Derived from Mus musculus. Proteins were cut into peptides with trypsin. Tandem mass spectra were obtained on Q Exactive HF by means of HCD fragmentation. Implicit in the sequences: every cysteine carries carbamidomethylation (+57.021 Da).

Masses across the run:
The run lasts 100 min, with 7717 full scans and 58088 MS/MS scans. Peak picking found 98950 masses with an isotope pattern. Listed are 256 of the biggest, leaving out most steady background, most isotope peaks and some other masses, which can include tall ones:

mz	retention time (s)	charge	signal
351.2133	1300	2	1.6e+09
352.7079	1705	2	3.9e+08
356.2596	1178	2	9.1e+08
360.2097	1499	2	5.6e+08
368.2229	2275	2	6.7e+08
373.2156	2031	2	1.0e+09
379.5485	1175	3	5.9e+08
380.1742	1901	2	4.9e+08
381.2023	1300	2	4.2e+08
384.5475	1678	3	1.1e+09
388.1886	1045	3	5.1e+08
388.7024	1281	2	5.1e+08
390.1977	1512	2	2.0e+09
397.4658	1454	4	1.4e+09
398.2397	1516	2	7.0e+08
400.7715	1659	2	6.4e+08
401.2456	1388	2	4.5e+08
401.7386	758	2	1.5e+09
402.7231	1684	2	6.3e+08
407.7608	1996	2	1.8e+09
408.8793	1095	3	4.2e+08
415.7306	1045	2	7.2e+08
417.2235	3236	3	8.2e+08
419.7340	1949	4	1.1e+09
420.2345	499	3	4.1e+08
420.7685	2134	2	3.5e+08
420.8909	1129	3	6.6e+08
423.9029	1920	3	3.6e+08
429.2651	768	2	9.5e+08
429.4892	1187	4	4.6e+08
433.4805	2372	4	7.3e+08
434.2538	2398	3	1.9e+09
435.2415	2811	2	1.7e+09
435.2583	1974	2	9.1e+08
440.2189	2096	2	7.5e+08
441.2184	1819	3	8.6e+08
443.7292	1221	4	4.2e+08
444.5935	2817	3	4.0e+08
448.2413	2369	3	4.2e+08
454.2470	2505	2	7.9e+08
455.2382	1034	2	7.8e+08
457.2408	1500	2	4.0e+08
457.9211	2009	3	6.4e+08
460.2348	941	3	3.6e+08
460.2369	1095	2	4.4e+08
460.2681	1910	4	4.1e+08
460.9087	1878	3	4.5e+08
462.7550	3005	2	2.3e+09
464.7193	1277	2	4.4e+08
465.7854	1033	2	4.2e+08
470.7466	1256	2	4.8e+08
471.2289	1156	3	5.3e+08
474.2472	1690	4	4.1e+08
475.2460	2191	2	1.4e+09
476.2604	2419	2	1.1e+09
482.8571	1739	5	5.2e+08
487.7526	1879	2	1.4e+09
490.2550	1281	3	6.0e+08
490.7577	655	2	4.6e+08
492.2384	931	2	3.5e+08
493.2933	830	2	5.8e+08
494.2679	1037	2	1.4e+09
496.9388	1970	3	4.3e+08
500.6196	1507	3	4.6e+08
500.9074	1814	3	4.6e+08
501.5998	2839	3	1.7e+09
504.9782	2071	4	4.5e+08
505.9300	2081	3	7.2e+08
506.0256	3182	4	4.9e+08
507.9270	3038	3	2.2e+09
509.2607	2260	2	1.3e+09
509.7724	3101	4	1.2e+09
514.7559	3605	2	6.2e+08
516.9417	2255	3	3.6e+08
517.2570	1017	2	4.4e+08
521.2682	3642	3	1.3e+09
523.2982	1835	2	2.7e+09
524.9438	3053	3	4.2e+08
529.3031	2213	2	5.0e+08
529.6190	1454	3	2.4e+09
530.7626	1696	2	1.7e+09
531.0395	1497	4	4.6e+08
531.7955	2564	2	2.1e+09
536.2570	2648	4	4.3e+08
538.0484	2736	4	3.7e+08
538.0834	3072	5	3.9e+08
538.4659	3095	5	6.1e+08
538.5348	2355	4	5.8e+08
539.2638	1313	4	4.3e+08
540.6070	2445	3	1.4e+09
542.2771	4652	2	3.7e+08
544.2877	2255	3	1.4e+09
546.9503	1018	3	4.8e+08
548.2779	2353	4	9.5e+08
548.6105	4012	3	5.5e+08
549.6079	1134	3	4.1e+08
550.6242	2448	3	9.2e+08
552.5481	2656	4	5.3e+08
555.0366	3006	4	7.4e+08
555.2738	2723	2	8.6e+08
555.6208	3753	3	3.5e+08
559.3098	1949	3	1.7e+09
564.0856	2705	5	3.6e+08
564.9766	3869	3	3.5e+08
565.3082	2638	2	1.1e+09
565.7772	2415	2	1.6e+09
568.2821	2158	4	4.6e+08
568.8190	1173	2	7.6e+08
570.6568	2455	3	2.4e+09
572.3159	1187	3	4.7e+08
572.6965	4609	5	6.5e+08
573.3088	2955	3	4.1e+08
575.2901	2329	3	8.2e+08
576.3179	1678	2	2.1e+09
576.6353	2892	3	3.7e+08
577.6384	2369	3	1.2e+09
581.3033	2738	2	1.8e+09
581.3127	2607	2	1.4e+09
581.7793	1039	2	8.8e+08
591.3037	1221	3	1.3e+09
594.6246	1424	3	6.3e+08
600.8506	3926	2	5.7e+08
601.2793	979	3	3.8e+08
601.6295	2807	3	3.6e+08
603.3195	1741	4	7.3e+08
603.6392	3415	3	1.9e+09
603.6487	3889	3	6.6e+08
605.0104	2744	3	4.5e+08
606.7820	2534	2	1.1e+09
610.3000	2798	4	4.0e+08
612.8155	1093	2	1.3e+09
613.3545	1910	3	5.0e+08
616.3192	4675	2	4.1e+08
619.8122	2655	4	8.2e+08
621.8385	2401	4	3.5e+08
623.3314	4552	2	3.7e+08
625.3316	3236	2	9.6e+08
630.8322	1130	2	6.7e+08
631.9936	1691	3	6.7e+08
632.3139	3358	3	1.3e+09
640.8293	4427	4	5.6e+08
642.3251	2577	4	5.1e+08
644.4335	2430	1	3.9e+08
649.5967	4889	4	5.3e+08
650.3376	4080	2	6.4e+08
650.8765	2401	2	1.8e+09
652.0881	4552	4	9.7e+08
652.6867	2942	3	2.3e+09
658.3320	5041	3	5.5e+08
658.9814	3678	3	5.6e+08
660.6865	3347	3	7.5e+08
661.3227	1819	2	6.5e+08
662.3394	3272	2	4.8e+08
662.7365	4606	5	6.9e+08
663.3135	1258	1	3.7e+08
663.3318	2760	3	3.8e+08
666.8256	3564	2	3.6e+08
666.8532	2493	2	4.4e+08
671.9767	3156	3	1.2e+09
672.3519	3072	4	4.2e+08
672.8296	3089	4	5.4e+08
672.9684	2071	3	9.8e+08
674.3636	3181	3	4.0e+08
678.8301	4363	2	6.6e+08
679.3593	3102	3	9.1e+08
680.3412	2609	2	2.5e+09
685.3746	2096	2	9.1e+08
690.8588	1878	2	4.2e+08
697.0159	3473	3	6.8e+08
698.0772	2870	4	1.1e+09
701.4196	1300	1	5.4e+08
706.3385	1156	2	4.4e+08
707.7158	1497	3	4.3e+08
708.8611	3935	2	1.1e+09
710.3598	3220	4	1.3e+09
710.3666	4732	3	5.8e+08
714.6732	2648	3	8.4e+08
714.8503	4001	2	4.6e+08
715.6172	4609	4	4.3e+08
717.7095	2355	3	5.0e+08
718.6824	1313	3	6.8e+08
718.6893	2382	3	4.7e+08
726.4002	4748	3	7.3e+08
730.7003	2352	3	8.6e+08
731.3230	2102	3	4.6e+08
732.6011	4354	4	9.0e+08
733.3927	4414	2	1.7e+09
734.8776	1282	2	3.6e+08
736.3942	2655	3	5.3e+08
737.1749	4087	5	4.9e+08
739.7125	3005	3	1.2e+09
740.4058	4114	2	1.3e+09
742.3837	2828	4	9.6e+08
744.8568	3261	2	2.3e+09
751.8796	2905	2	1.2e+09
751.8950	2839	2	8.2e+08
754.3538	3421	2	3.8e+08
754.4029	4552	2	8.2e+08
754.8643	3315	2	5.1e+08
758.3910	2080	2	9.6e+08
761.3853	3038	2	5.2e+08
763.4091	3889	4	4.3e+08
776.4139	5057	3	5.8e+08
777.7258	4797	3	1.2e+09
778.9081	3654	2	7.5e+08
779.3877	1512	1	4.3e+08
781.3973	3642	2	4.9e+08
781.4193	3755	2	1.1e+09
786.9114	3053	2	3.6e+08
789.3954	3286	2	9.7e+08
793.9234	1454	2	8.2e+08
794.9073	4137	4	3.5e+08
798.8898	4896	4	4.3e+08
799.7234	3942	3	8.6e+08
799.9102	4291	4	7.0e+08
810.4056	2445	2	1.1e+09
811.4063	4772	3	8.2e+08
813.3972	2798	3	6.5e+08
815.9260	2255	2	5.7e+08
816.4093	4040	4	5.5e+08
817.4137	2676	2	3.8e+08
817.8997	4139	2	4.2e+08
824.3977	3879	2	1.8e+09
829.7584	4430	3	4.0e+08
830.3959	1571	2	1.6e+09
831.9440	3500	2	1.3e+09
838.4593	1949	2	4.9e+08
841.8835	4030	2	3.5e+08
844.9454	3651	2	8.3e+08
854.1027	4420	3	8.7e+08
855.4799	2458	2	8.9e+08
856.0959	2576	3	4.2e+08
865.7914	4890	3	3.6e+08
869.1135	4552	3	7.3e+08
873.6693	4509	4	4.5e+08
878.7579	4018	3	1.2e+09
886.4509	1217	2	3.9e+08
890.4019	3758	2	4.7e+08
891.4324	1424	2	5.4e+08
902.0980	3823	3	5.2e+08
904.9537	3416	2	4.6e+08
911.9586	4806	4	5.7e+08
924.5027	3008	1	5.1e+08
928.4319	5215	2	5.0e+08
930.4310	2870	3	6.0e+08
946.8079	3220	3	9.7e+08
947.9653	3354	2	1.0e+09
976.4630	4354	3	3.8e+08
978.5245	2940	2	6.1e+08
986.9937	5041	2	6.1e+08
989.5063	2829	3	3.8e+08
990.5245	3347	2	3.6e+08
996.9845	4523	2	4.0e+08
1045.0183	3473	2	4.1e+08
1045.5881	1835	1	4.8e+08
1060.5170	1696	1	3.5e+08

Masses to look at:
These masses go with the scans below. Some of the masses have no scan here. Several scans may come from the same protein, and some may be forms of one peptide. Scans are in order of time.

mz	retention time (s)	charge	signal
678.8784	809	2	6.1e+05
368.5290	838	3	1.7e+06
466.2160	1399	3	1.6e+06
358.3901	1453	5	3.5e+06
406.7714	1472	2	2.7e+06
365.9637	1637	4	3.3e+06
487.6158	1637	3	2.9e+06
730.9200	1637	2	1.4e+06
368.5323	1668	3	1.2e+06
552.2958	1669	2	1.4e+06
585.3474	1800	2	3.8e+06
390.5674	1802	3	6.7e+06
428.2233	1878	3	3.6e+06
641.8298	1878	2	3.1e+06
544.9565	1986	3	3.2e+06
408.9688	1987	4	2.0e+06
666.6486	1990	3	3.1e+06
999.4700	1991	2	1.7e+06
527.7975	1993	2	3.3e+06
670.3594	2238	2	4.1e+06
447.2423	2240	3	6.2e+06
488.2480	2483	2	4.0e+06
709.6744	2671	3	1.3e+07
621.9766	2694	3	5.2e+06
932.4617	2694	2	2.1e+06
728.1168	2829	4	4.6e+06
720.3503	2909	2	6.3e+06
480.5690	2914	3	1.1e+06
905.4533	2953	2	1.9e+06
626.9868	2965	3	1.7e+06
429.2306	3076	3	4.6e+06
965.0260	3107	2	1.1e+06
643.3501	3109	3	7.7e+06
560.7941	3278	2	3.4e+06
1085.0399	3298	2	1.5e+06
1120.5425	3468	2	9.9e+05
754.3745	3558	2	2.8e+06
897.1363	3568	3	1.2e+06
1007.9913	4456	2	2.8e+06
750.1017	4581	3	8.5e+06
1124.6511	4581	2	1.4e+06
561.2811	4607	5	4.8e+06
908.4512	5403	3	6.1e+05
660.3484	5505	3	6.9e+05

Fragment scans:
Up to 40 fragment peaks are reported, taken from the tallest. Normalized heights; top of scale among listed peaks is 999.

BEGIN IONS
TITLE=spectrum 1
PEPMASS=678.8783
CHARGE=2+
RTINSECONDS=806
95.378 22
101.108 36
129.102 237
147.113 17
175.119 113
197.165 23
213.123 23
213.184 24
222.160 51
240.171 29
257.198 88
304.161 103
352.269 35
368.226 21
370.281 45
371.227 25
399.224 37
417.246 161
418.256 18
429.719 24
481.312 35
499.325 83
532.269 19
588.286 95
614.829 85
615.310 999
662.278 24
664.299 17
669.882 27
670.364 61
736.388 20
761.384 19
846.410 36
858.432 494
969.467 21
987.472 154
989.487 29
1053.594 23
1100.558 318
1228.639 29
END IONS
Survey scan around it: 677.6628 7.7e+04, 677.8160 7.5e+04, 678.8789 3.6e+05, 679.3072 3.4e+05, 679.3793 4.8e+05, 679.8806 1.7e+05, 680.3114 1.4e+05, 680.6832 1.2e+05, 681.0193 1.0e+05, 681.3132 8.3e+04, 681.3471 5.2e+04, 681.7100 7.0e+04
Potential peptides:
  KKLEPQTVEER (99%)
Assignments: a(1) at 101.108 | y(1) at 175.119 | b(2)-NH3 at 240.171 | b(2) at 257.198 | y(2) at 304.161 | b(3)-H2O at 352.269 | b(3) at 370.281 | int. KLE at 371.227 | y(7) 2+ at 429.719 | b(4)-H2O at 481.312 | b(4) at 499.325 | y(4) at 532.269 | y(10) 2+ at 614.829 | y(5)-H2O at 615.310 | precursor-NH3 2+ at 670.364 | y(6) at 761.384 | y(7) at 858.432 | y(8)-H2O at 969.467 | y(8) at 987.472 | b(9) at 1053.594 | y(9) at 1100.558

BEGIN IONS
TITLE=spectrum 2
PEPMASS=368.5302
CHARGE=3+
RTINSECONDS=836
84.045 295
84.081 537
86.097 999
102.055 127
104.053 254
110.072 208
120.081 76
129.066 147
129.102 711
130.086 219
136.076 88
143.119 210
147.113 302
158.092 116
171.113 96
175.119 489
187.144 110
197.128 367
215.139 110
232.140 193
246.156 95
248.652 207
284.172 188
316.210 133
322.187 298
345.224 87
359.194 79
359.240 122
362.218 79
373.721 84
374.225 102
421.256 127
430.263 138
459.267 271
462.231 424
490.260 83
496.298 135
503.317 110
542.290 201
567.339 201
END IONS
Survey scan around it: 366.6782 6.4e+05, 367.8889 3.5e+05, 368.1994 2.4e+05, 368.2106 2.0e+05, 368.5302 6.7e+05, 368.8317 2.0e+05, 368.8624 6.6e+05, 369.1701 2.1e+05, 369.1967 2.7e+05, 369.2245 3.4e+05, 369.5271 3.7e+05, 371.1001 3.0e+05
Potential peptides:
  KDGQLVTEGR selected as M+1 (60%)
  none of these (40%)
Assignments: imm E-H2O at 84.045 | imm K-NH3 at 84.081 | imm L/I at 86.097 | imm E at 102.055 | y(1)-NH3 at 158.092 | y(1) at 175.119 | y(2) at 232.140 | y(4) at 462.231 | b(5) at 542.290

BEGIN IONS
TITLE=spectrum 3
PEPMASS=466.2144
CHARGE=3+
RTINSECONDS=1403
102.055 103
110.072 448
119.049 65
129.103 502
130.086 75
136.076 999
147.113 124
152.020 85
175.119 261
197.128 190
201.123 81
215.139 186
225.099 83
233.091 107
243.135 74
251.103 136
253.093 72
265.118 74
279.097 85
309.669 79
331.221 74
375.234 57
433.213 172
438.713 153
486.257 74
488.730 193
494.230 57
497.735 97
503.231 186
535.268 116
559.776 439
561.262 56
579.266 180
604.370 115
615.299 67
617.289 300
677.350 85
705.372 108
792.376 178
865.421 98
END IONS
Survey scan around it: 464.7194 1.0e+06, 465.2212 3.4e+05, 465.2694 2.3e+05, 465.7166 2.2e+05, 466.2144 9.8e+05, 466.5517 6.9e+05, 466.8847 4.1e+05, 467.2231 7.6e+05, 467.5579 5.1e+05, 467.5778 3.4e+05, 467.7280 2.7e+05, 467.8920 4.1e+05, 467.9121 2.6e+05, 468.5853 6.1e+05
Potential peptides:
  YDIEEEGTERR (99%)
Assignments: imm E at 102.055 | imm Y at 136.076 | y(1) at 175.119 | int. IE-CO at 215.139 | int. IE at 243.135 | a(2) at 251.103 | b(2) at 279.097 | y(5) 2+ at 309.669 | y(2) at 331.221 | y(7) 2+ at 438.713 | y(8)-H2O 2+ at 494.230 | y(8) 2+ at 503.231 | y(9) 2+ at 559.776 | y(10) 2+ at 617.289

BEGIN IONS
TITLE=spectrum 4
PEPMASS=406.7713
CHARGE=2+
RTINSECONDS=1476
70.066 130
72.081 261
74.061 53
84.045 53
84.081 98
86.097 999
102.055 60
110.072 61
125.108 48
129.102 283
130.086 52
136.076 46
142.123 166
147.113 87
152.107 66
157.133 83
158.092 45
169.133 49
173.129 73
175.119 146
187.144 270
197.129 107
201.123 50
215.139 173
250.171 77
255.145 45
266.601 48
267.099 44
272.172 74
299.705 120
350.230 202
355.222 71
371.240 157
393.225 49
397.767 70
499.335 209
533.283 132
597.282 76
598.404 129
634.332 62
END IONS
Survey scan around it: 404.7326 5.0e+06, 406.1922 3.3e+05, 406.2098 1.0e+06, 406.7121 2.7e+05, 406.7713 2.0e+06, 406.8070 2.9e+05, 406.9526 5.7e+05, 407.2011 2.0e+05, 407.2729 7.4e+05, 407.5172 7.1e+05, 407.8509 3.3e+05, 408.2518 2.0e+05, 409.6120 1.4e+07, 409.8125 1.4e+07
Potential peptides:
  LTVKVPR (99%)
Assignments: imm P at 70.066 | imm V at 72.081 | imm T at 74.061 | imm K-NH3 at 84.081 | imm L/I at 86.097 | y(1)-NH3 at 158.092 | int. TV-CO at 173.129 | y(1) at 175.119 | a(2) at 187.144 | b(2)-H2O at 197.129 | int. TV at 201.123 | b(2) at 215.139 | y(4) 2+ at 250.171 | y(2)-NH3 at 255.145 | y(2) at 272.172 | y(5) 2+ at 299.705 | y(6) 2+ at 350.230 | y(3) at 371.240 | precursor-H2O 2+ at 397.767 | y(4) at 499.335 | y(5) at 598.404

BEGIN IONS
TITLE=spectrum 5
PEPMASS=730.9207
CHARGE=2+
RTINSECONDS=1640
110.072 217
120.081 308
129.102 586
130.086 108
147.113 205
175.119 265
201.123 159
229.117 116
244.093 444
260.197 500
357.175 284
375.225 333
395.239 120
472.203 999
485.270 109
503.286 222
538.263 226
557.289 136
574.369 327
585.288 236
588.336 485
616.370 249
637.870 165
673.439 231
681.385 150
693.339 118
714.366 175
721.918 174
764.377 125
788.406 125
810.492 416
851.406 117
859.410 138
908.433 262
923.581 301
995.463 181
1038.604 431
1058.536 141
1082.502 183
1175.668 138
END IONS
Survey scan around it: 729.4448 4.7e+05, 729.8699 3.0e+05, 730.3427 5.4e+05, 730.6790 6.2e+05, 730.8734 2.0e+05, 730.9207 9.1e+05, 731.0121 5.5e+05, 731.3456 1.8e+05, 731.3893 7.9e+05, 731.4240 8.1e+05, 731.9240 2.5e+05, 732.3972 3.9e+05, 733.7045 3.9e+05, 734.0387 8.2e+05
Potential peptides:
  VSVHDLHVGITKR (99%)
Assignments: imm H at 110.072 | y(1) at 175.119 | b(5) at 538.263 | y(5) at 574.369 | y(10) 2+ at 588.336 | y(11) 2+ at 637.870 | y(6) at 673.439 | y(12) 2+ at 681.385 | precursor-H2O 2+ at 721.918 | b(7) at 788.406 | y(7) at 810.492 | y(8) at 923.581 | y(9) at 1038.604 | y(10) at 1175.668
Probably mixed in: TKSENGLEFTSSGSANTETTK/3 at m/z 730.35, with y(1) at 147.113 | y(6) at 693.339 | y(7) at 764.377 | y(8) at 851.406 | y(9) at 908.433 | y(10) at 995.463 | y(11) at 1082.502

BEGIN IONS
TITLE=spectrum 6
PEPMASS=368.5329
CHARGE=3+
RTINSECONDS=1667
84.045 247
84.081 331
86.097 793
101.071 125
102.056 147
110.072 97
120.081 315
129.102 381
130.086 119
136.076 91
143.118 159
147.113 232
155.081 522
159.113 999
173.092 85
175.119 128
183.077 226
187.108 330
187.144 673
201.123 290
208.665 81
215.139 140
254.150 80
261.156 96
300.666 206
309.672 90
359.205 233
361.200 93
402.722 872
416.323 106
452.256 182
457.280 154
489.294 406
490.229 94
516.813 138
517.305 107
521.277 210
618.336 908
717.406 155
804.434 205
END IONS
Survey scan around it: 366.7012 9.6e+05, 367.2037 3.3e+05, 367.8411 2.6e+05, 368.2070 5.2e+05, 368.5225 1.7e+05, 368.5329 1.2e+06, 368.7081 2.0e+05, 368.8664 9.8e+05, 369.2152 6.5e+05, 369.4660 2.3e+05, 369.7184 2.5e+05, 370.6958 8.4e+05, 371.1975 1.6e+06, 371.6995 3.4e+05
Potential peptides:
  EAVSVEWRK (99%)
Assignments: imm E-H2O at 84.045 | imm K-NH3 at 84.081 | a(1) at 102.056 | y(1)-H2O at 129.102 | y(1)-NH3 at 130.086 | y(1) at 147.113 | a(2) at 173.092 | b(2)-H2O at 183.077 | y(4)-H2O 2+ at 300.666 | y(4) 2+ at 309.672 | y(5) 2+ at 359.205 | y(6) 2+ at 402.722 | y(7) 2+ at 452.256 | y(3) at 489.294 | y(4) at 618.336 | y(5) at 717.406 | y(6) at 804.434

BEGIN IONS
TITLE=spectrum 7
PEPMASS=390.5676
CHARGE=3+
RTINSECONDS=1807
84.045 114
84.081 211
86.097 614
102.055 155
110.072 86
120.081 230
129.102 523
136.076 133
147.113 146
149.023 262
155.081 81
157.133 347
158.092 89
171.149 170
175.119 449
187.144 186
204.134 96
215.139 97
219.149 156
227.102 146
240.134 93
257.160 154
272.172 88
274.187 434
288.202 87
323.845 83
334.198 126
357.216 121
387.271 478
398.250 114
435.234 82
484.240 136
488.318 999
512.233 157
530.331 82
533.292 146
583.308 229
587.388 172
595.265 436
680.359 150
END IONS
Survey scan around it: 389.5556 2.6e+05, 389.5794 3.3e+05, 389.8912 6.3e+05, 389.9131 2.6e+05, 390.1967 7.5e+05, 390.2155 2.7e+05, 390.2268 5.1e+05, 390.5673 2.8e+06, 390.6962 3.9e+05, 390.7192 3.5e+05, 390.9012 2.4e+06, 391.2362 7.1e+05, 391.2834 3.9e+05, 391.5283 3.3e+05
Potential peptides:
  VKEPEVTIVR (98%)
Assignments: imm E-H2O at 84.045 | imm K-NH3 at 84.081 | imm L/I at 86.097 | imm E at 102.055 | y(1)-NH3 at 158.092 | y(1) at 175.119 | int. TI-CO at 187.144 | int. TI at 215.139 | int. EP at 227.102 | y(2)-NH3 at 257.160 | y(2) at 274.187 | b(3) at 357.216 | y(3) at 387.271 | int. KEPE at 484.240 | y(4) at 488.318 | b(5) at 583.308 | y(5) at 587.388

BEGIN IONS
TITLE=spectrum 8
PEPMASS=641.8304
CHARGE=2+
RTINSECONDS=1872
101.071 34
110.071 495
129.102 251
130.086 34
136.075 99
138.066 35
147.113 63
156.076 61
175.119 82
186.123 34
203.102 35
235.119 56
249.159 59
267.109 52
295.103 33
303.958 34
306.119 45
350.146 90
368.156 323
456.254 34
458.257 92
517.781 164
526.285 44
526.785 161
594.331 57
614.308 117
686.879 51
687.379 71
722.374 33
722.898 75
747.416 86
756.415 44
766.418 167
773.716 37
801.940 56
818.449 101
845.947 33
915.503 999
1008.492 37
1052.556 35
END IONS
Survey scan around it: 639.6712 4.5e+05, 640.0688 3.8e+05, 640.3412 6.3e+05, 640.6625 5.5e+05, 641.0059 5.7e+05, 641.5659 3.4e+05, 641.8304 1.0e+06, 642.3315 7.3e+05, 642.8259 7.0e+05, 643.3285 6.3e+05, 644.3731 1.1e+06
Potential peptides:
  TEHPASVVTWR (99%)
Assignments: imm H at 110.071 | y(1) at 175.119 | a(2) at 203.102 | int. HP at 235.119 | int. EH at 267.109 | b(3)-H2O at 350.146 | b(3) at 368.156 | y(8) 2+ at 458.257 | y(9)-H2O 2+ at 517.781 | y(9) 2+ at 526.785 | y(6) at 747.416 | y(7) at 818.449 | y(8) at 915.503 | y(9) at 1052.556

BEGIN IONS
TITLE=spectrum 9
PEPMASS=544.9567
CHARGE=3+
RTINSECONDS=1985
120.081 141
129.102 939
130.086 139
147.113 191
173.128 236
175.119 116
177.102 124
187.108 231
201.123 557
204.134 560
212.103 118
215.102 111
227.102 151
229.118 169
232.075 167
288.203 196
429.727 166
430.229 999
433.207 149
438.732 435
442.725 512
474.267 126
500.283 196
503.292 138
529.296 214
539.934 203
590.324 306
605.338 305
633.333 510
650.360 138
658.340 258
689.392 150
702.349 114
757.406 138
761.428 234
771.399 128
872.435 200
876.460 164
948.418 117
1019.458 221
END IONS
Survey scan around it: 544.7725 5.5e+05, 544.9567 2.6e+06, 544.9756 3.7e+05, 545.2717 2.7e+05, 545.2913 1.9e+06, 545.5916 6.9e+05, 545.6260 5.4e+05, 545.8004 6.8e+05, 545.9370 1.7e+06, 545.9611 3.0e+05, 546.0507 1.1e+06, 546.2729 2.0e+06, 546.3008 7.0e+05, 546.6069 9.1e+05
Potential peptides:
  FRESLKDVEVPEGK (99%)
Assignments: imm F at 120.081 | y(1)-H2O at 129.102 | y(1)-NH3 at 130.086 | y(1) at 147.113 | int. SL-CO at 173.128 | y(2)-NH3 at 187.108 | int. SL at 201.123 | y(2) at 204.134 | int. DV at 215.102 | int. PE at 227.102 | int. VE at 229.118 | b(7)-H2O 2+ at 429.727 | y(4) at 430.229 | b(7) 2+ at 438.732 | y(5) at 529.296 | a(5) at 605.338 | b(5) at 633.333 | y(6) at 658.340 | y(7) at 757.406 | b(6) at 761.428 | y(8) at 872.435 | b(7) at 876.460

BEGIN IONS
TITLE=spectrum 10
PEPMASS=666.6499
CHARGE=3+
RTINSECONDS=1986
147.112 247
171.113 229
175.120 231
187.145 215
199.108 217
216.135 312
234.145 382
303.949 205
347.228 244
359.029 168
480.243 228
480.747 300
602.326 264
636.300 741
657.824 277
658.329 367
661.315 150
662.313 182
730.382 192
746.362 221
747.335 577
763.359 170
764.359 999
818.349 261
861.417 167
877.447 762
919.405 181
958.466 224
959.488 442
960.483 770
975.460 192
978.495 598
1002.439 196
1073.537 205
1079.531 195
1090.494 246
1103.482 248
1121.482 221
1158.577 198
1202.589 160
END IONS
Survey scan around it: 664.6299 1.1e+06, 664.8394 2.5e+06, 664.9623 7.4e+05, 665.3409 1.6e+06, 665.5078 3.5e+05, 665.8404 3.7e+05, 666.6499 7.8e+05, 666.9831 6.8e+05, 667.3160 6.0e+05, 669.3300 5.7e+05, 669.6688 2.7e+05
Potential peptides:
  SKEATEGDTTTLQCELSK (99%)
Assignments: y(1) at 147.112 | b(2)-NH3 at 199.108 | b(2) at 216.135 | y(2) at 234.145 | y(3) at 347.228 | y(8)-H2O 2+ at 480.747 | y(5) at 636.300 | y(6)-H2O at 746.362 | y(6)-NH3 at 747.335 | y(6) at 764.359 | b(8) at 818.349 | y(7) at 877.447 | b(9) at 919.405 | y(8)-H2O at 960.483 | y(8) at 978.495 | b(10)-H2O at 1002.439 | y(9) at 1079.531 | b(11)-H2O at 1103.482 | b(11) at 1121.482

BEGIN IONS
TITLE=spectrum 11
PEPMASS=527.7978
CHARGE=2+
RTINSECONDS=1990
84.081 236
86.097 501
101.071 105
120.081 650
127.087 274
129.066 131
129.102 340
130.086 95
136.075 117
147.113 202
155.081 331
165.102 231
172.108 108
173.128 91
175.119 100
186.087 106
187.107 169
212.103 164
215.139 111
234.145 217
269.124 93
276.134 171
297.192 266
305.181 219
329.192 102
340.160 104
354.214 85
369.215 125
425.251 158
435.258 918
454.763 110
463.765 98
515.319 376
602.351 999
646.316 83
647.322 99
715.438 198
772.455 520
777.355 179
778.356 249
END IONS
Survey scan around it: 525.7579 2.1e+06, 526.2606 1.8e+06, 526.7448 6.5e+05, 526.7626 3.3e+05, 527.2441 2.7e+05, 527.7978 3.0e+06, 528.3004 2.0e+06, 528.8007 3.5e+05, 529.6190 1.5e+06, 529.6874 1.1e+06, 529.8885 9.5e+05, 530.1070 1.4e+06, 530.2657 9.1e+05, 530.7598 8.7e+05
Potential peptides:
  AGGPGISPLASK (99%)
Assignments: imm K-NH3 at 84.081 | imm L/I at 86.097 | a(2) at 101.071 | int. GP-CO at 127.087 | b(2) at 129.066 | y(1)-H2O at 129.102 | y(1)-NH3 at 130.086 | y(1) at 147.113 | int. GP at 155.081 | b(3) at 186.087 | int. GGP at 212.103 | y(2) at 234.145 | int. GGPG at 269.124 | y(3) at 305.181 | b(5) at 340.160 | int. SPLA at 369.215 | y(9) 2+ at 435.258 | y(10)-H2O 2+ at 454.763 | y(10) 2+ at 463.765 | y(5) at 515.319 | y(6) at 602.351 | y(7) at 715.438 | y(8) at 772.455

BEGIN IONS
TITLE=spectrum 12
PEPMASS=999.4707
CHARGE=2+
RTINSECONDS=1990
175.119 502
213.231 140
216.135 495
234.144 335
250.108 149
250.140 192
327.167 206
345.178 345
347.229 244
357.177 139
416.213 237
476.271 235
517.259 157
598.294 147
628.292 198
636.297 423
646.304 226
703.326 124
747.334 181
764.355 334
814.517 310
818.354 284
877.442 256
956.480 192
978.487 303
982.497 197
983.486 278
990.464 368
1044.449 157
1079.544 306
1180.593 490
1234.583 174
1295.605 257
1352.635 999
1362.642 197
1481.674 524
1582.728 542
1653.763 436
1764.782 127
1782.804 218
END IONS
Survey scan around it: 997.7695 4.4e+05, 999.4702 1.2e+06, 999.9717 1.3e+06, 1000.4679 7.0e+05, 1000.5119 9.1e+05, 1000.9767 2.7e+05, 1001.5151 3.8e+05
The same neutral mass as scan 10, at another charge and at about the same time. Recurring here: that scan's b(8), y(2), y(3), y(5), y(6), y(7), y(8) and y(9).
Potential peptides:
  SKEATEGDTTTLQCELSK (99%)
Assignments: b(2) at 216.135 | y(2) at 234.144 | b(3)-H2O at 327.167 | b(3) at 345.178 | y(3) at 347.229 | b(4) at 416.213 | y(4) at 476.271 | b(5) at 517.259 | b(6)-H2O at 628.292 | y(5) at 636.297 | b(6) at 646.304 | b(7) at 703.326 | y(6)-NH3 at 747.334 | y(6) at 764.355 | b(8) at 818.354 | y(7) at 877.442 | y(8) at 978.487 | precursor-H2O 2+ at 990.464 | y(9) at 1079.544 | y(10) at 1180.593 | b(12) at 1234.583 | y(11) at 1295.605 | y(12) at 1352.635 | b(13) at 1362.642 | y(13) at 1481.674 | y(14) at 1582.728 | y(15) at 1653.763 | b(16) at 1764.782 | y(16) at 1782.804

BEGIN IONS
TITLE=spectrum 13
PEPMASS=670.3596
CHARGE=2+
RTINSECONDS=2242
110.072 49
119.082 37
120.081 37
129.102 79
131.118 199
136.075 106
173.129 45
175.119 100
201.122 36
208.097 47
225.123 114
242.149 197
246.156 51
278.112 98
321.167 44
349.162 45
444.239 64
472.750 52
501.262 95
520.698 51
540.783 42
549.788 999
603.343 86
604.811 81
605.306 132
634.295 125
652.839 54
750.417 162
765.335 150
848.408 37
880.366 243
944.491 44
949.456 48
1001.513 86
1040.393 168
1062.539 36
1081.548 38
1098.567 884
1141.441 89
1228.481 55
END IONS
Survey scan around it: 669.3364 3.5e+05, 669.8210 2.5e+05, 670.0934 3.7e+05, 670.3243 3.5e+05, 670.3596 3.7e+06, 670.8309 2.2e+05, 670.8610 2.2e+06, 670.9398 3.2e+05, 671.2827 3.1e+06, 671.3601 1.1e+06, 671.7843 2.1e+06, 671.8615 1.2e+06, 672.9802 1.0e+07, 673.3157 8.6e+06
Potential peptides:
  IQPGGHFEVLSR (99%)
Assignments: imm H at 110.072 | imm F at 120.081 | int. LS-CO at 173.129 | y(1) at 175.119 | int. LS at 201.122 | b(2)-NH3 at 225.123 | b(2) at 242.149 | int. PGGH at 349.162 | y(7) 2+ at 444.239 | y(8) 2+ at 472.750 | y(9) 2+ at 501.262 | y(10)-H2O 2+ at 540.783 | y(10) 2+ at 549.788 | y(5) at 603.343 | y(11)-H2O 2+ at 604.811 | y(11)-NH3 2+ at 605.306 | y(6) at 750.417 | b(8)-H2O at 848.408 | y(8) at 944.491 | y(9) at 1001.513 | y(10)-NH3 at 1081.548 | y(10) at 1098.567

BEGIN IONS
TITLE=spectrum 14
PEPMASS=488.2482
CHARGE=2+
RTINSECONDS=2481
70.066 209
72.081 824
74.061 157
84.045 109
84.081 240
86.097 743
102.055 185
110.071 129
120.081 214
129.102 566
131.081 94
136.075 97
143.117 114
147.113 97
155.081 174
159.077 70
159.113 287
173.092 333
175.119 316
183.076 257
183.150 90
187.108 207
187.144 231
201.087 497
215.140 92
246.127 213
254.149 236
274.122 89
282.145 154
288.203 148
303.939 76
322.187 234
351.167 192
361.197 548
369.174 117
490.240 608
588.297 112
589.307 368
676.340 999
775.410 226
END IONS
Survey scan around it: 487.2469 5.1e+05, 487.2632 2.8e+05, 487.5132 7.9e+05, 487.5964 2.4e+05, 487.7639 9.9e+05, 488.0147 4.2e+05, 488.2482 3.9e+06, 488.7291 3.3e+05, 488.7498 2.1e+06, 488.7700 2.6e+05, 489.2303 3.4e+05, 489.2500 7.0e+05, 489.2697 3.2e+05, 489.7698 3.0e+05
Against scan 6, this peptide measures about 128.10 Da lighter. Shifted by that mass: that scan's y(3) to 361.197 (y(2) here), y(4) to 490.240 (y(3) here), y(5) to 589.307 (y(4) here), y(6) to 676.340 (y(5) here).
Potential peptides:
  EAVSVEWR (99%)
Assignments: imm V at 72.081 | imm E-H2O at 84.045 | a(1) at 102.055 | int. VS-CO at 159.113 | a(2) at 173.092 | y(1) at 175.119 | b(2)-H2O at 183.076 | int. VS at 187.108 | b(2) at 201.087 | b(3)-H2O at 282.145 | y(2) at 361.197 | b(4)-H2O at 369.174 | y(3) at 490.240 | y(4) at 589.307 | y(5) at 676.340 | y(6) at 775.410

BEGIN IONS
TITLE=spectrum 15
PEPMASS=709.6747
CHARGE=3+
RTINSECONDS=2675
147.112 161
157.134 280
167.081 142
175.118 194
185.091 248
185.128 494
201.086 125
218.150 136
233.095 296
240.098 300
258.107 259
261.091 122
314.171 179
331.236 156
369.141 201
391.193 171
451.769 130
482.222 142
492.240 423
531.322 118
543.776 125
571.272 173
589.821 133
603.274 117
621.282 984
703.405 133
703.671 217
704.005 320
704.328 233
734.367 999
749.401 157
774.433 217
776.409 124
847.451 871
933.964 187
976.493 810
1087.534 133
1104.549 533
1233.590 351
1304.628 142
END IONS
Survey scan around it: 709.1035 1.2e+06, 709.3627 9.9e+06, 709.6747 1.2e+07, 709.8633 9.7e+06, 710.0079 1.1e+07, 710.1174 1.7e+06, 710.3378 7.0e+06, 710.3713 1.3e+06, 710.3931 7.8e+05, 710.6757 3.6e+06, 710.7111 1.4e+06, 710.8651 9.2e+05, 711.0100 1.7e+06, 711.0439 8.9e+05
Potential peptides:
  FTEGLRNEEATEGTMATLR selected as M+1 (30%)
  FTEGLRN[Deamidated]EEATEGTMATLR (15%)
  none of these (55%)
Deamidation and a 13C precursor both add about 1 Da.
Assignments under the best match: y(1) at 175.118 | precursor-NH3 3+ at 703.671 | precursor-NH3 3+ 13C at 704.005 | y(7) at 749.401

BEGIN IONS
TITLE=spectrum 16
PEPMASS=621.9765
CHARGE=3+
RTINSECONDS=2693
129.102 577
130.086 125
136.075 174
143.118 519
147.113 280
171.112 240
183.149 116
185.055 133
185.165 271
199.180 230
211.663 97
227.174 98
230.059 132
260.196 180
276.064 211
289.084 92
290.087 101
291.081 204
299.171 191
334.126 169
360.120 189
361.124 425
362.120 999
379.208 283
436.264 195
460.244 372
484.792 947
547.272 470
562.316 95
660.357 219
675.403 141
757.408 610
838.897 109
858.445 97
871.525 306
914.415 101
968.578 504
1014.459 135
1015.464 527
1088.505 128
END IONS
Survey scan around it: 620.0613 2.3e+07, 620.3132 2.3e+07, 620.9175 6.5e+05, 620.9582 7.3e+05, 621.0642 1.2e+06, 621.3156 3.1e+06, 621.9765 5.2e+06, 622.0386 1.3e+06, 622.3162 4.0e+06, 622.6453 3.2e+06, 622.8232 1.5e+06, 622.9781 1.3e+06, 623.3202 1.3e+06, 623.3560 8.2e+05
Potential peptides:
  AVQWYKDDTPLSPSEK (99%)
Assignments: y(1)-H2O at 129.102 | y(1)-NH3 at 130.086 | imm Y at 136.075 | a(2) at 143.118 | y(1) at 147.113 | b(2) at 171.112 | b(3) at 299.171 | y(7) 2+ at 379.208 | y(4) at 460.244 | y(5) at 547.272 | y(6) at 660.357 | y(7) at 757.408 | y(14)-NH3 2+ at 838.897 | y(10) at 1088.505

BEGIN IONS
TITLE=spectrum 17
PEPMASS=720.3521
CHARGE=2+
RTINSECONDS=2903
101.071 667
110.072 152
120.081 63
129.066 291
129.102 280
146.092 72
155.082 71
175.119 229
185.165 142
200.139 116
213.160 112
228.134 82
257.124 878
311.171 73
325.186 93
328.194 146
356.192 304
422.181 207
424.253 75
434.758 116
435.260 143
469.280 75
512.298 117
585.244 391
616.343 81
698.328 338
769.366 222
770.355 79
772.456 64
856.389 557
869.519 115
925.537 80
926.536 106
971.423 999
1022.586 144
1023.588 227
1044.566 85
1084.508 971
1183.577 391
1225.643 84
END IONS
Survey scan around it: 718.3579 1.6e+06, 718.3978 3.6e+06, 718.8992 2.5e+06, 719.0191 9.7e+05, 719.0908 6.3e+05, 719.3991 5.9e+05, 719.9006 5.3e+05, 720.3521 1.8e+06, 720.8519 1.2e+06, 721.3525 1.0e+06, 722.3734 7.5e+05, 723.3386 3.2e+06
Potential peptides:
  GAQVLDSAIYSCR (99%)
Assignments: a(2) at 101.071 | b(2) at 129.066 | y(1) at 175.119 | int. VL-CO at 185.165 | int. QV-CO at 200.139 | int. VL at 213.160 | int. QV at 228.134 | b(3) at 257.124 | b(4) at 356.192 | y(3) at 422.181 | b(5) at 469.280 | y(4) at 585.244 | y(5) at 698.328 | y(6) at 769.366 | y(7) at 856.389 | y(8) at 971.423 | y(9) at 1084.508 | y(10) at 1183.577

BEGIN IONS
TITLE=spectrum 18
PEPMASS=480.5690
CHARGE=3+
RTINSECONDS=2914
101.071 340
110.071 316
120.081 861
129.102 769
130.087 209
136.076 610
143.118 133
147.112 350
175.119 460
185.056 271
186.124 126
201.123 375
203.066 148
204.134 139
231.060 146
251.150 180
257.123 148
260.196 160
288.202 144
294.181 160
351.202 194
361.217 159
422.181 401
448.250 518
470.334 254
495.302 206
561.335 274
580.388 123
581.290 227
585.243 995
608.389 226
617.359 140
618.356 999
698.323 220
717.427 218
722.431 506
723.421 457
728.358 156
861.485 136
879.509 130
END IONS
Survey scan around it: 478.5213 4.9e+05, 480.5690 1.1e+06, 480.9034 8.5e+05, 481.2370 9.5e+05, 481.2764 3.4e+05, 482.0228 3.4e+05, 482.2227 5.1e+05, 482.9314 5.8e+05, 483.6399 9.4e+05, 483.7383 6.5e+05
Same neutral mass as scan 17, at another charge and at about the same time. The peaks in common include that scan's b(3), y(1), y(3), y(4) and y(5).
Potential peptides:
  GAQVLDSAIYSCR (90%)
Assignments: a(2) at 101.071 | imm Y at 136.076 | y(1) at 175.119 | b(3) at 257.123 | y(3) at 422.181 | y(4) at 585.243 | y(5) at 698.323

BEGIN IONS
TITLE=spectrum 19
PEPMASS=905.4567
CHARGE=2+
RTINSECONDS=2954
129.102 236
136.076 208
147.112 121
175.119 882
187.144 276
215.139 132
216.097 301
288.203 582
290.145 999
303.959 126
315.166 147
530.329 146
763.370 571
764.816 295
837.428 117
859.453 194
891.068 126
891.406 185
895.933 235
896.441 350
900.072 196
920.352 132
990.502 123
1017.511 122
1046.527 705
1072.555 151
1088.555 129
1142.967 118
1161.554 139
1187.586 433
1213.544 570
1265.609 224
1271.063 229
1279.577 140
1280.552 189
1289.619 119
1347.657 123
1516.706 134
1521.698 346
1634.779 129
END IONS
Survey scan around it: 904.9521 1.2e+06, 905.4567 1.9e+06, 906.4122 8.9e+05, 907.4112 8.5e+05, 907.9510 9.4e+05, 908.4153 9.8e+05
Potential peptides:
  YSLRQDGAVCELEIR selected as M+1 (99%)
Assignments: imm Y at 136.076 | y(1) at 175.119 | y(2) at 288.203 | y(4) at 530.329 | b(6) at 763.370 | precursor-NH3 2+ at 896.441 | b(9) at 990.502 | y(9) at 1046.527 | y(10) at 1161.554 | b(11) at 1279.577 | y(11) at 1289.619 | b(13) at 1521.698 | b(14) at 1634.779

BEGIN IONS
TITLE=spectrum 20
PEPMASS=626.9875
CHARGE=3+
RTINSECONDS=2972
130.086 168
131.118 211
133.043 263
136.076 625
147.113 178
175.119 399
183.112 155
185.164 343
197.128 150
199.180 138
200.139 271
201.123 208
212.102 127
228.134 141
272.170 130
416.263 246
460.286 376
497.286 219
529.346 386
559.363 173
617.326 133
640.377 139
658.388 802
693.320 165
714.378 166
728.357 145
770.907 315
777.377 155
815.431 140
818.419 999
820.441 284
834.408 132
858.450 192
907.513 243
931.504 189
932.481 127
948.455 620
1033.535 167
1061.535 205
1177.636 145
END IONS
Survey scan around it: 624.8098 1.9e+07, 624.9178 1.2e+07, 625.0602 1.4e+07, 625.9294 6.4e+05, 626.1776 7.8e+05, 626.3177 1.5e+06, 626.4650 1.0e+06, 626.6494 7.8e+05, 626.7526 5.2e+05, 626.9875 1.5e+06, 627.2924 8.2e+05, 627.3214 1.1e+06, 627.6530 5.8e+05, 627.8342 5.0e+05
Potential peptides:
  YSLRQEGNLCELQIR (99%)
Assignments: imm C(cam) at 133.043 | imm Y at 136.076 | y(1) at 175.119 | int. SL-H2O at 183.112 | int. NL-CO at 200.139 | int. SL at 201.123 | int. NL at 228.134 | y(3) at 416.263 | y(4) at 529.346 | y(5)-H2O at 640.377 | y(5) at 658.388 | y(6) at 818.419 | b(7) at 834.408 | y(14) 2+ at 858.450 | y(7) at 931.504 | b(8) at 948.455 | b(9) at 1061.535

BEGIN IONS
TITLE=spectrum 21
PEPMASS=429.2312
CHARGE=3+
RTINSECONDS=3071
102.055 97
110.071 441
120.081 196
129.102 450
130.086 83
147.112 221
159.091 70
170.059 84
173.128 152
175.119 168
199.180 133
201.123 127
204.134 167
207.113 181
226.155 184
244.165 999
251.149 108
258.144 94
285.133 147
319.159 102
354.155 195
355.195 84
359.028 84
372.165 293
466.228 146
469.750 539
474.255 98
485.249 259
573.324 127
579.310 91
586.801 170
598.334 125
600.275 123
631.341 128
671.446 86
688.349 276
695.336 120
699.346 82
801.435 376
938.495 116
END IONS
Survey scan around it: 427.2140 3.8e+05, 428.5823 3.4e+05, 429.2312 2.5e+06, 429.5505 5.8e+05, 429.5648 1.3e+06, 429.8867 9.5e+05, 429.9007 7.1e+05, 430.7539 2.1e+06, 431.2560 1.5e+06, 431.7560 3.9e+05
Potential peptides:
  LSFHLDVTEPK (99%)
Assignments: imm E at 102.055 | imm H at 110.071 | imm F at 120.081 | y(1)-H2O at 129.102 | y(1)-NH3 at 130.086 | y(1) at 147.112 | a(2) at 173.128 | b(2) at 201.123 | y(2)-H2O at 226.155 | y(2) at 244.165 | int. HL at 251.149 | int. FH at 285.133 | int. SFH-H2O at 354.155 | y(3)-H2O at 355.195 | int. SFH at 372.165 | y(8) 2+ at 469.750 | y(4) at 474.255 | b(4) at 485.249 | y(5) at 573.324 | y(10) 2+ at 586.801 | b(5) at 598.334 | y(6) at 688.349 | y(7) at 801.435 | y(8) at 938.495

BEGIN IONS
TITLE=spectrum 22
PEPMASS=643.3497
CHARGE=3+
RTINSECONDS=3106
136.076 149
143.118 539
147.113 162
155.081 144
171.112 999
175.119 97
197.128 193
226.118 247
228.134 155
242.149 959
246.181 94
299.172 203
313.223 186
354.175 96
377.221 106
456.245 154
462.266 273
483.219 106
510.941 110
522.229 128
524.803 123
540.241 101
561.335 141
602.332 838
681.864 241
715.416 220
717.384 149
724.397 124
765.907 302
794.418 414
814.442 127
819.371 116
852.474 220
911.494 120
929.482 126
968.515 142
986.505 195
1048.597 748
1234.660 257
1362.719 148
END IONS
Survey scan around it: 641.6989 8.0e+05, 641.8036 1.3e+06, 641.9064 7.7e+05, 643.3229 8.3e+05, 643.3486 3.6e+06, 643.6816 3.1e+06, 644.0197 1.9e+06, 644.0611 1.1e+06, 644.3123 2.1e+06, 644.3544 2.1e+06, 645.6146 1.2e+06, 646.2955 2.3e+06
Potential peptides:
  VAAVGPAGAGEPVHLPQMVK (99%)
Assignments: a(2) at 143.118 | y(1) at 147.113 | int. GP at 155.081 | b(2) at 171.112 | int. PV at 197.128 | int. PQ at 226.118 | int. AVG at 228.134 | b(3) at 242.149 | y(2) at 246.181 | int. AAVG at 299.172 | int. PAGAG at 354.175 | y(3) at 377.221 | int. PAGAGE at 483.219 | y(9) 2+ at 524.803 | y(5) at 602.332 | y(13) 2+ at 681.864 | y(6) at 715.416 | y(14) 2+ at 717.384 | y(15) 2+ at 765.907 | y(16) 2+ at 794.418 | y(7) at 852.474 | y(9) at 1048.597 | y(11) at 1234.660 | y(13) at 1362.719

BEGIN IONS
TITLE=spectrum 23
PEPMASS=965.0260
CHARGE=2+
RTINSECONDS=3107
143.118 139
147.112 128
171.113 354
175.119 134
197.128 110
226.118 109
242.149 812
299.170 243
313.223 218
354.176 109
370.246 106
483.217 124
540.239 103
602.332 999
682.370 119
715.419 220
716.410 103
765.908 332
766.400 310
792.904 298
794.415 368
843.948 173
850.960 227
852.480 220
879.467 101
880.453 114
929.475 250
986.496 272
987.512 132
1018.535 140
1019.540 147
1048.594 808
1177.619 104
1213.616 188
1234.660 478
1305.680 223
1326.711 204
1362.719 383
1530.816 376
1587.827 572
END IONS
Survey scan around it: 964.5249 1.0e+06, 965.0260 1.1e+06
Potential peptides:
  VAAVGPAGAGEPVHLPQMVK selected as M+1 (99%)
Assignments: a(2) at 143.118 | y(1) at 147.112 | b(2) at 171.113 | int. PV at 197.128 | int. PQ at 226.118 | b(3) at 242.149 | int. AAVG at 299.170 | int. PAGAG at 354.176 | int. PAGAGE at 483.217 | y(5) at 602.332 | y(6) at 715.419 | y(15) 2+ at 765.908 | y(16) 2+ at 794.415 | y(17) 2+ at 843.948 | y(7) at 852.480 | y(18) 2+ at 879.467 | b(11) at 880.453 | y(9) at 1048.594 | y(10) at 1177.619 | b(14) at 1213.616 | y(11) at 1234.660 | y(12) at 1305.680 | b(15) at 1326.711 | y(13) at 1362.719 | y(15) at 1530.816 | y(16) at 1587.827

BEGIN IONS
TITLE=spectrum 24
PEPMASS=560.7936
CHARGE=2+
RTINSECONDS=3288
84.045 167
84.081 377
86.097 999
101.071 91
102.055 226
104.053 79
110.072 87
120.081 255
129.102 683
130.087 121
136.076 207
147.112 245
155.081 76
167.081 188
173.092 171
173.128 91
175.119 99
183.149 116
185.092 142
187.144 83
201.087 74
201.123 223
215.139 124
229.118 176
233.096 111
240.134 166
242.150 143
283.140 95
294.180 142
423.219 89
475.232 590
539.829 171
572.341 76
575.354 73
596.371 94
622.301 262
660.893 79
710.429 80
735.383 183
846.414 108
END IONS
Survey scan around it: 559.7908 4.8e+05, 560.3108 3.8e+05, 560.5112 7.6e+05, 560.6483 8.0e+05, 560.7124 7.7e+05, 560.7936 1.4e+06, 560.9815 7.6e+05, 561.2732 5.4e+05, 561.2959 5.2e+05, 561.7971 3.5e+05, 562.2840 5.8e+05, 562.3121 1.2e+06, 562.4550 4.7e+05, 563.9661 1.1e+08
Potential peptides:
  GSLQLFPCAK (90%)
Assignments: imm Q-NH3 at 84.045 | imm K-NH3 at 84.081 | imm L/I at 86.097 | imm Q at 101.071 | imm F at 120.081 | y(1)-H2O at 129.102 | y(1)-NH3 at 130.087 | y(1) at 147.112 | y(2)-NH3 at 201.123 | b(3)-H2O at 240.134 | int. LQ at 242.150 | y(4) at 475.232 | y(5) at 622.301 | y(6) at 735.383 | y(7)-NH3 at 846.414

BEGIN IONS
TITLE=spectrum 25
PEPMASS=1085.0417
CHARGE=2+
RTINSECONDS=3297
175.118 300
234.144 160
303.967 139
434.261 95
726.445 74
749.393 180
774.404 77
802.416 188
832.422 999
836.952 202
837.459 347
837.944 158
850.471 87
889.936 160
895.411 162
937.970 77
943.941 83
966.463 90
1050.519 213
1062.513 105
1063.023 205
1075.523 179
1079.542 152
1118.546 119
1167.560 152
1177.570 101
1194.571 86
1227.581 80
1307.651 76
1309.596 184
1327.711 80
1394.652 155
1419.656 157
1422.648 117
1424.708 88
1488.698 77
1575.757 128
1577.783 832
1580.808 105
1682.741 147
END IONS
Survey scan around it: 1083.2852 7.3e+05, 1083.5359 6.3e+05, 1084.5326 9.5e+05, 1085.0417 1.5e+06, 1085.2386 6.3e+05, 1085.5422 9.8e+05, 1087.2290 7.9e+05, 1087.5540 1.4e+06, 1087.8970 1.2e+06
Potential peptides:
  FIEDLRSQEATEGTMATLR selected as M+1 (90%)
Assignments: y(1) at 175.118 | y(7) at 749.393 | b(6) at 774.404 | y(15) 2+ at 832.422 | y(16) 2+ at 889.936 | y(10) at 1050.519 | precursor-H2O 2+ at 1075.523 | b(9) at 1118.546 | y(13) at 1394.652 | b(12) at 1419.656

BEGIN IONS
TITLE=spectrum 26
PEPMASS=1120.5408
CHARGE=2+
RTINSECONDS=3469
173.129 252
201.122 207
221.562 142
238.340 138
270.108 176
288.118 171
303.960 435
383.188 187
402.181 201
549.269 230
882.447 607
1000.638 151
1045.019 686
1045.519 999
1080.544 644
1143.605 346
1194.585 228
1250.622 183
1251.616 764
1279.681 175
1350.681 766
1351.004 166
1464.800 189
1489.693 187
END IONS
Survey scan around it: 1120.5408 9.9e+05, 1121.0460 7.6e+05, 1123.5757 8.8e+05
Potential peptides:
  DATLSCQIVGNPTPHVSWEK selected as M+1 (85%)
  DATLSCQ[Deamidated]IVGNPTPHVSWEK (5%)
Deamidation and a 13C precursor both add about 1 Da.
Assignments under the best match: int. LS-CO at 173.129 | int. LS at 201.122 | b(3)-H2O at 270.108 | b(3) at 288.118 | b(4)-H2O at 383.188 | int. CQI at 402.181 | y(4) at 549.269 | y(7) at 882.447 | b(10) at 1045.519 | y(9) at 1080.544 | y(10) at 1194.585 | y(11) at 1251.616 | y(12) at 1350.681

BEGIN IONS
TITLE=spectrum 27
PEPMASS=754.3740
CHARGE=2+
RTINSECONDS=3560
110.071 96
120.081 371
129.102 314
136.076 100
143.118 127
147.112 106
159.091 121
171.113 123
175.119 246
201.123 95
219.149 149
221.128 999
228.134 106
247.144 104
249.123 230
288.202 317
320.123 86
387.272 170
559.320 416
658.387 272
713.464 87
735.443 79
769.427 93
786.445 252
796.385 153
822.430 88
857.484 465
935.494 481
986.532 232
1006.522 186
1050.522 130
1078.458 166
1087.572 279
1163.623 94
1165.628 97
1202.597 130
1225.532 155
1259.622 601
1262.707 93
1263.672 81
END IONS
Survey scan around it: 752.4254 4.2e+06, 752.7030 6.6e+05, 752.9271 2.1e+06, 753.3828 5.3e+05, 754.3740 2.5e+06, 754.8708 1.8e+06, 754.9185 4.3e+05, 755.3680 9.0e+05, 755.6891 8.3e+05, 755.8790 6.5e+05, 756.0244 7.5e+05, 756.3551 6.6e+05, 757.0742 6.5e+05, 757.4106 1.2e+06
Potential peptides:
  TFGDTEAQVGDVLR (99%)
Assignments: imm F at 120.081 | y(1) at 175.119 | a(2) at 221.128 | int. QV at 228.134 | b(2) at 249.123 | y(2) at 288.202 | int. FGD at 320.123 | y(3) at 387.272 | y(5) at 559.320 | y(6) at 658.387 | y(7)-NH3 at 769.427 | y(7) at 786.445 | y(8) at 857.484 | y(9) at 986.532 | y(10) at 1087.572 | y(11) at 1202.597 | y(12) at 1259.622

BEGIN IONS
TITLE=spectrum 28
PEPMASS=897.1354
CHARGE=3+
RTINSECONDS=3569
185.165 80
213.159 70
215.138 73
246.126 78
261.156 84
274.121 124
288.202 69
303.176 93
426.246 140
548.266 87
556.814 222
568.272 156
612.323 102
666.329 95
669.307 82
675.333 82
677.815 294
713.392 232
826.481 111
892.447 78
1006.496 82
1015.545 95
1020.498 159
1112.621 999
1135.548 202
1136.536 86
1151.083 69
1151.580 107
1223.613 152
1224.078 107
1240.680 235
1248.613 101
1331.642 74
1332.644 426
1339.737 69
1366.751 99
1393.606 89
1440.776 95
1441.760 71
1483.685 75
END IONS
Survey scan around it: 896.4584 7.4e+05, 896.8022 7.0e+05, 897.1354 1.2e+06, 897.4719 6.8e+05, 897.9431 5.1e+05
Potential peptides:
  TPLHSNELNEITVQPGGYHVLTLR selected as M+1 (80%)
  none of these (20%)
Assignments: int. VL-CO at 185.165 | int. VL at 213.159 | int. IT at 215.138 | y(2) at 288.202 | y(10) 2+ at 556.814 | b(10) 2+ at 568.272 | y(11)-NH3 2+ at 612.323 | b(12)-H2O 2+ at 666.329 | b(12) 2+ at 675.333 | b(8) at 892.447 | b(9) at 1006.496 | y(10) at 1112.621 | b(10) at 1135.548 | y(11) at 1240.680 | b(11) at 1248.613 | b(12)-H2O at 1331.642 | b(12)-NH3 at 1332.644 | y(12) at 1339.737 | y(13) at 1440.776

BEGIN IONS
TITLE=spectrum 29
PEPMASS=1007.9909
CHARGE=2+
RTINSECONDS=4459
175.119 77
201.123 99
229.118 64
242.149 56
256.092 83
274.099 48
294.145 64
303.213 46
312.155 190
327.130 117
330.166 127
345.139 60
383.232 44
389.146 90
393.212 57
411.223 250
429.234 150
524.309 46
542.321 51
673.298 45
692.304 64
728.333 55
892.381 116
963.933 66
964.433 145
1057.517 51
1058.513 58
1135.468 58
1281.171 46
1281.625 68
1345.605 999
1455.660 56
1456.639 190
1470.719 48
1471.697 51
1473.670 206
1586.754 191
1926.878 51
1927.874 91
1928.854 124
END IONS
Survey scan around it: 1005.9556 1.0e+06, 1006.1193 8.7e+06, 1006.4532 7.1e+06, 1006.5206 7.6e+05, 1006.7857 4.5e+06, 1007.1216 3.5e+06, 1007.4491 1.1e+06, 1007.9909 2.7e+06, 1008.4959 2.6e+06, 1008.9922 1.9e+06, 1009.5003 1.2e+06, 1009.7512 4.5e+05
Potential peptides:
  EVTVIQPLQDAEAMEEGR (99%)
Assignments: y(1) at 175.119 | a(2) at 201.123 | b(2) at 229.118 | int. IQ at 242.149 | b(3)-H2O at 312.155 | b(3) at 330.166 | b(4)-H2O at 411.223 | b(4) at 429.234 | b(5)-H2O at 524.309 | b(5) at 542.321 | y(6) at 692.304 | y(13)-H2O 2+ at 728.333 | y(8) at 892.381 | y(10) at 1135.468 | y(12) at 1345.605 | y(13)-H2O at 1455.660 | y(13)-NH3 at 1456.639 | y(13) at 1473.670 | y(14) at 1586.754

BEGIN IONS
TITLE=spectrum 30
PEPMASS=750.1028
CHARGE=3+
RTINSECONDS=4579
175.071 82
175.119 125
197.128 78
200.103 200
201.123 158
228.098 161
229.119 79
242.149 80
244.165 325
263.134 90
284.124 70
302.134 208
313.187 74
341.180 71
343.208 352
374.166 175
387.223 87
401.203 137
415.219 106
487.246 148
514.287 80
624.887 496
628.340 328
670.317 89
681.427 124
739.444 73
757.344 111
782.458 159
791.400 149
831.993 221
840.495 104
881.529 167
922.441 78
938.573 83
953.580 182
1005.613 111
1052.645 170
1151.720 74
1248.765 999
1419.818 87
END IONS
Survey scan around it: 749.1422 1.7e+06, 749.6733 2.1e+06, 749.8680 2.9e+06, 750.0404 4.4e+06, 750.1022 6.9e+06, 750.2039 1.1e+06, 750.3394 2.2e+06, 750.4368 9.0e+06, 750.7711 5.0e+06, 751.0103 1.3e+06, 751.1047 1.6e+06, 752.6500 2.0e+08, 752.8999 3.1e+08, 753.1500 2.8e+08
Potential peptides:
  SSAQLVVSDIPVVLTRPLEPK (99%)
Assignments: b(2) at 175.071 | int. PV at 197.128 | int. AQ at 200.103 | int. DI-CO at 201.123 | b(3)-H2O at 228.098 | int. DI at 229.119 | int. QL at 242.149 | y(2) at 244.165 | int. VSD-H2O at 284.124 | int. VSD at 302.134 | int. AQL at 313.187 | b(4) at 374.166 | int. VVSD at 401.203 | int. VSDI at 415.219 | b(5) at 487.246 | y(11) 2+ at 624.887 | y(12) 2+ at 681.427 | y(6) at 739.444 | y(14) 2+ at 782.458 | y(15) 2+ at 831.993 | y(7) at 840.495 | y(16) 2+ at 881.529 | y(8) at 953.580 | y(9) at 1052.645 | y(10) at 1151.720 | y(11) at 1248.765

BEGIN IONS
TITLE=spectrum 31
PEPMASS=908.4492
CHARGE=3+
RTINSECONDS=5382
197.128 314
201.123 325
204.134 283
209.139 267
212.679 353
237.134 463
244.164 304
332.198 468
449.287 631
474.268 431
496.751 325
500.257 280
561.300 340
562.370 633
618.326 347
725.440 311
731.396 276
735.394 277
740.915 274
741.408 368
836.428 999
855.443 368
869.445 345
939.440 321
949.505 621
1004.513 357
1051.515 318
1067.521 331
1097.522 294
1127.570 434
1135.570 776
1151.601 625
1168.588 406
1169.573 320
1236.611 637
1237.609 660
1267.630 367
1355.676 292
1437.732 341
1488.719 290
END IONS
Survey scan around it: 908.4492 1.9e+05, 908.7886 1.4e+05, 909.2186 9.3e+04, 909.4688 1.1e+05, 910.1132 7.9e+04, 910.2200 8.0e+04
Potential peptides:
  HVLVLYNCQLDMTGEISFQAANAK selected as M+1 (90%)
Assignments: y(2)-NH3 at 201.123 | a(2) at 209.139 | b(2) at 237.134 | y(3) at 332.198 | b(4) at 449.287 | y(5) at 474.268 | b(8) 2+ at 500.257 | b(5) at 562.370 | b(6) at 725.440 | y(8) at 836.428 | y(9) at 949.505 | b(9) at 1127.570 | y(11) at 1135.570 | y(12) at 1236.611 | y(12) 13C at 1237.609 | b(11) at 1355.676

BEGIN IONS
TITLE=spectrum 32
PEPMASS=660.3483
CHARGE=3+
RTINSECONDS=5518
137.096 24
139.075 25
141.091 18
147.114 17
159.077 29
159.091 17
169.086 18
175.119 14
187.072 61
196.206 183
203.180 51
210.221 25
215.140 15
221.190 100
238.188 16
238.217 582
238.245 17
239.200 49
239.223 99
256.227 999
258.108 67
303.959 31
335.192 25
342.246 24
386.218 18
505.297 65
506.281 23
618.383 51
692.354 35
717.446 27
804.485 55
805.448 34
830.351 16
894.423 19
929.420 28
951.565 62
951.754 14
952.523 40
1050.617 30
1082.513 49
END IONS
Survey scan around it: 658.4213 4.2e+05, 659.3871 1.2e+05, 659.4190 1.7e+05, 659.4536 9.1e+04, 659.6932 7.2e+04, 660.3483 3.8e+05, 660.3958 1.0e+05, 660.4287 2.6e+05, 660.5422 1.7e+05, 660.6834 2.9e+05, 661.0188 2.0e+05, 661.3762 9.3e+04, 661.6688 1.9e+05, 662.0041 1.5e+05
Potential peptides:
  DAALSDAGEVVFSVLGLTSK (99%)
Assignments: y(1) at 147.114 | a(2) at 159.077 | b(2) at 187.072 | b(3) at 258.108 | y(3) at 335.192 | y(5) at 505.297 | y(6) at 618.383 | y(7) at 717.446 | y(8) at 804.485 | b(9) at 830.351 | b(10) at 929.420 | y(10) at 1050.617

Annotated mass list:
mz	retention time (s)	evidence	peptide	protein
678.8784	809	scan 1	KKLEPQTVEER	Obscn
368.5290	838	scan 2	KDGQLVTEGR selected as M+1 (uncertain)	Obscn, if the peptide is right
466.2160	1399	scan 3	YDIEEEGTERR	Obscn
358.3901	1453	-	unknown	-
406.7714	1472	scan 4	LTVKVPR	Obscn
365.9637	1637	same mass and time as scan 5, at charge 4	VSVHDLHVGITKR	Obscn
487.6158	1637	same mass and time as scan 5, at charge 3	VSVHDLHVGITKR	Obscn
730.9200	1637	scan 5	VSVHDLHVGITKR	Obscn
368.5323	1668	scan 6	EAVSVEWRK	Obscn
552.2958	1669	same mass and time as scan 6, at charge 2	EAVSVEWRK	Obscn
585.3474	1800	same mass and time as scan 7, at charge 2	VKEPEVTIVR	Obscn
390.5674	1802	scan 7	VKEPEVTIVR	Obscn
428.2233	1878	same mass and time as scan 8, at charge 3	TEHPASVVTWR	Obscn
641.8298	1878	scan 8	TEHPASVVTWR	Obscn
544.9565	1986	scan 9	FRESLKDVEVPEGK	Obscn
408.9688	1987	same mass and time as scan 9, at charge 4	FRESLKDVEVPEGK	Obscn
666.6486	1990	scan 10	SKEATEGDTTTLQCELSK	Obscn
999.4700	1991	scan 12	SKEATEGDTTTLQCELSK	Obscn
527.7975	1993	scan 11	AGGPGISPLASK	Obscn
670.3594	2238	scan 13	IQPGGHFEVLSR	Obscn
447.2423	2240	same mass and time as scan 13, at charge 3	IQPGGHFEVLSR	Obscn
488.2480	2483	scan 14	EAVSVEWR	Obscn
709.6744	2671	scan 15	FTEGLRNEEATEGTMATLR selected as M+1 (only a guess)	Obscn, if the peptide is right
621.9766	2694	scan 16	AVQWYKDDTPLSPSEK	Obscn
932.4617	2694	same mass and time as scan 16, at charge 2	AVQWYKDDTPLSPSEK	Obscn
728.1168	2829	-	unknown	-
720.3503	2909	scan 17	GAQVLDSAIYSCR	Obscn
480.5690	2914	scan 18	GAQVLDSAIYSCR	Obscn
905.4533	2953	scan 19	YSLRQDGAVCELEIR selected as M+1	Obscn
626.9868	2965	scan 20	YSLRQEGNLCELQIR	Obscn
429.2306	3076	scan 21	LSFHLDVTEPK	Obscn
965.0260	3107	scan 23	VAAVGPAGAGEPVHLPQMVK selected as M+1	Obscn
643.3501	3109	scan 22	VAAVGPAGAGEPVHLPQMVK	Obscn
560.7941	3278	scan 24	GSLQLFPCAK	Obscn
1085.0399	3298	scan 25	FIEDLRSQEATEGTMATLR selected as M+1	Obscn
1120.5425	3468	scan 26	DATLSCQIVGNPTPHVSWEK selected as M+1	Obscn
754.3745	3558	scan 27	TFGDTEAQVGDVLR	Obscn
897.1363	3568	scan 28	TPLHSNELNEITVQPGGYHVLTLR selected as M+1 (uncertain)	Obscn, if the peptide is right
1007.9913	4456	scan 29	EVTVIQPLQDAEAMEEGR	Obscn
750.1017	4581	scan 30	SSAQLVVSDIPVVLTRPLEPK	Obscn
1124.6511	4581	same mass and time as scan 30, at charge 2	SSAQLVVSDIPVVLTRPLEPK	Obscn
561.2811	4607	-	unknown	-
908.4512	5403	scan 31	HVLVLYNCQLDMTGEISFQAANAK selected as M+1	Ttn
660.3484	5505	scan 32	DAALSDAGEVVFSVLGLTSK	Obscn

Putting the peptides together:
- Scans 1, 3, 4, 5, 6, 7, 8, 9, 10, 11, 12, 13, 14, 16, 17, 18, 19, 20, 21, 22, 23, 24, 25, 26, 27, 29, 30 and 32: 25 peptides of Obscurin (Obscn, A2AAJ9). These scans cover residues 25-44, 376-386, 1310-1320, 2213-2225, 2324-2330, 2425-2435, 2890-2910, 2930-2945, 2989-3006, 3161-3173, 3230-3249, 3371-3381, 3619-3632, 3802-3819, 4133-4151, 4703-4717, 4791-4805, 4950-4968, 5099-5108, 5542-5561, 5611-5622, 5772-5783 and 5852-5865 of its 8886 residues. Scans 2, 15 and 28 may belong here too.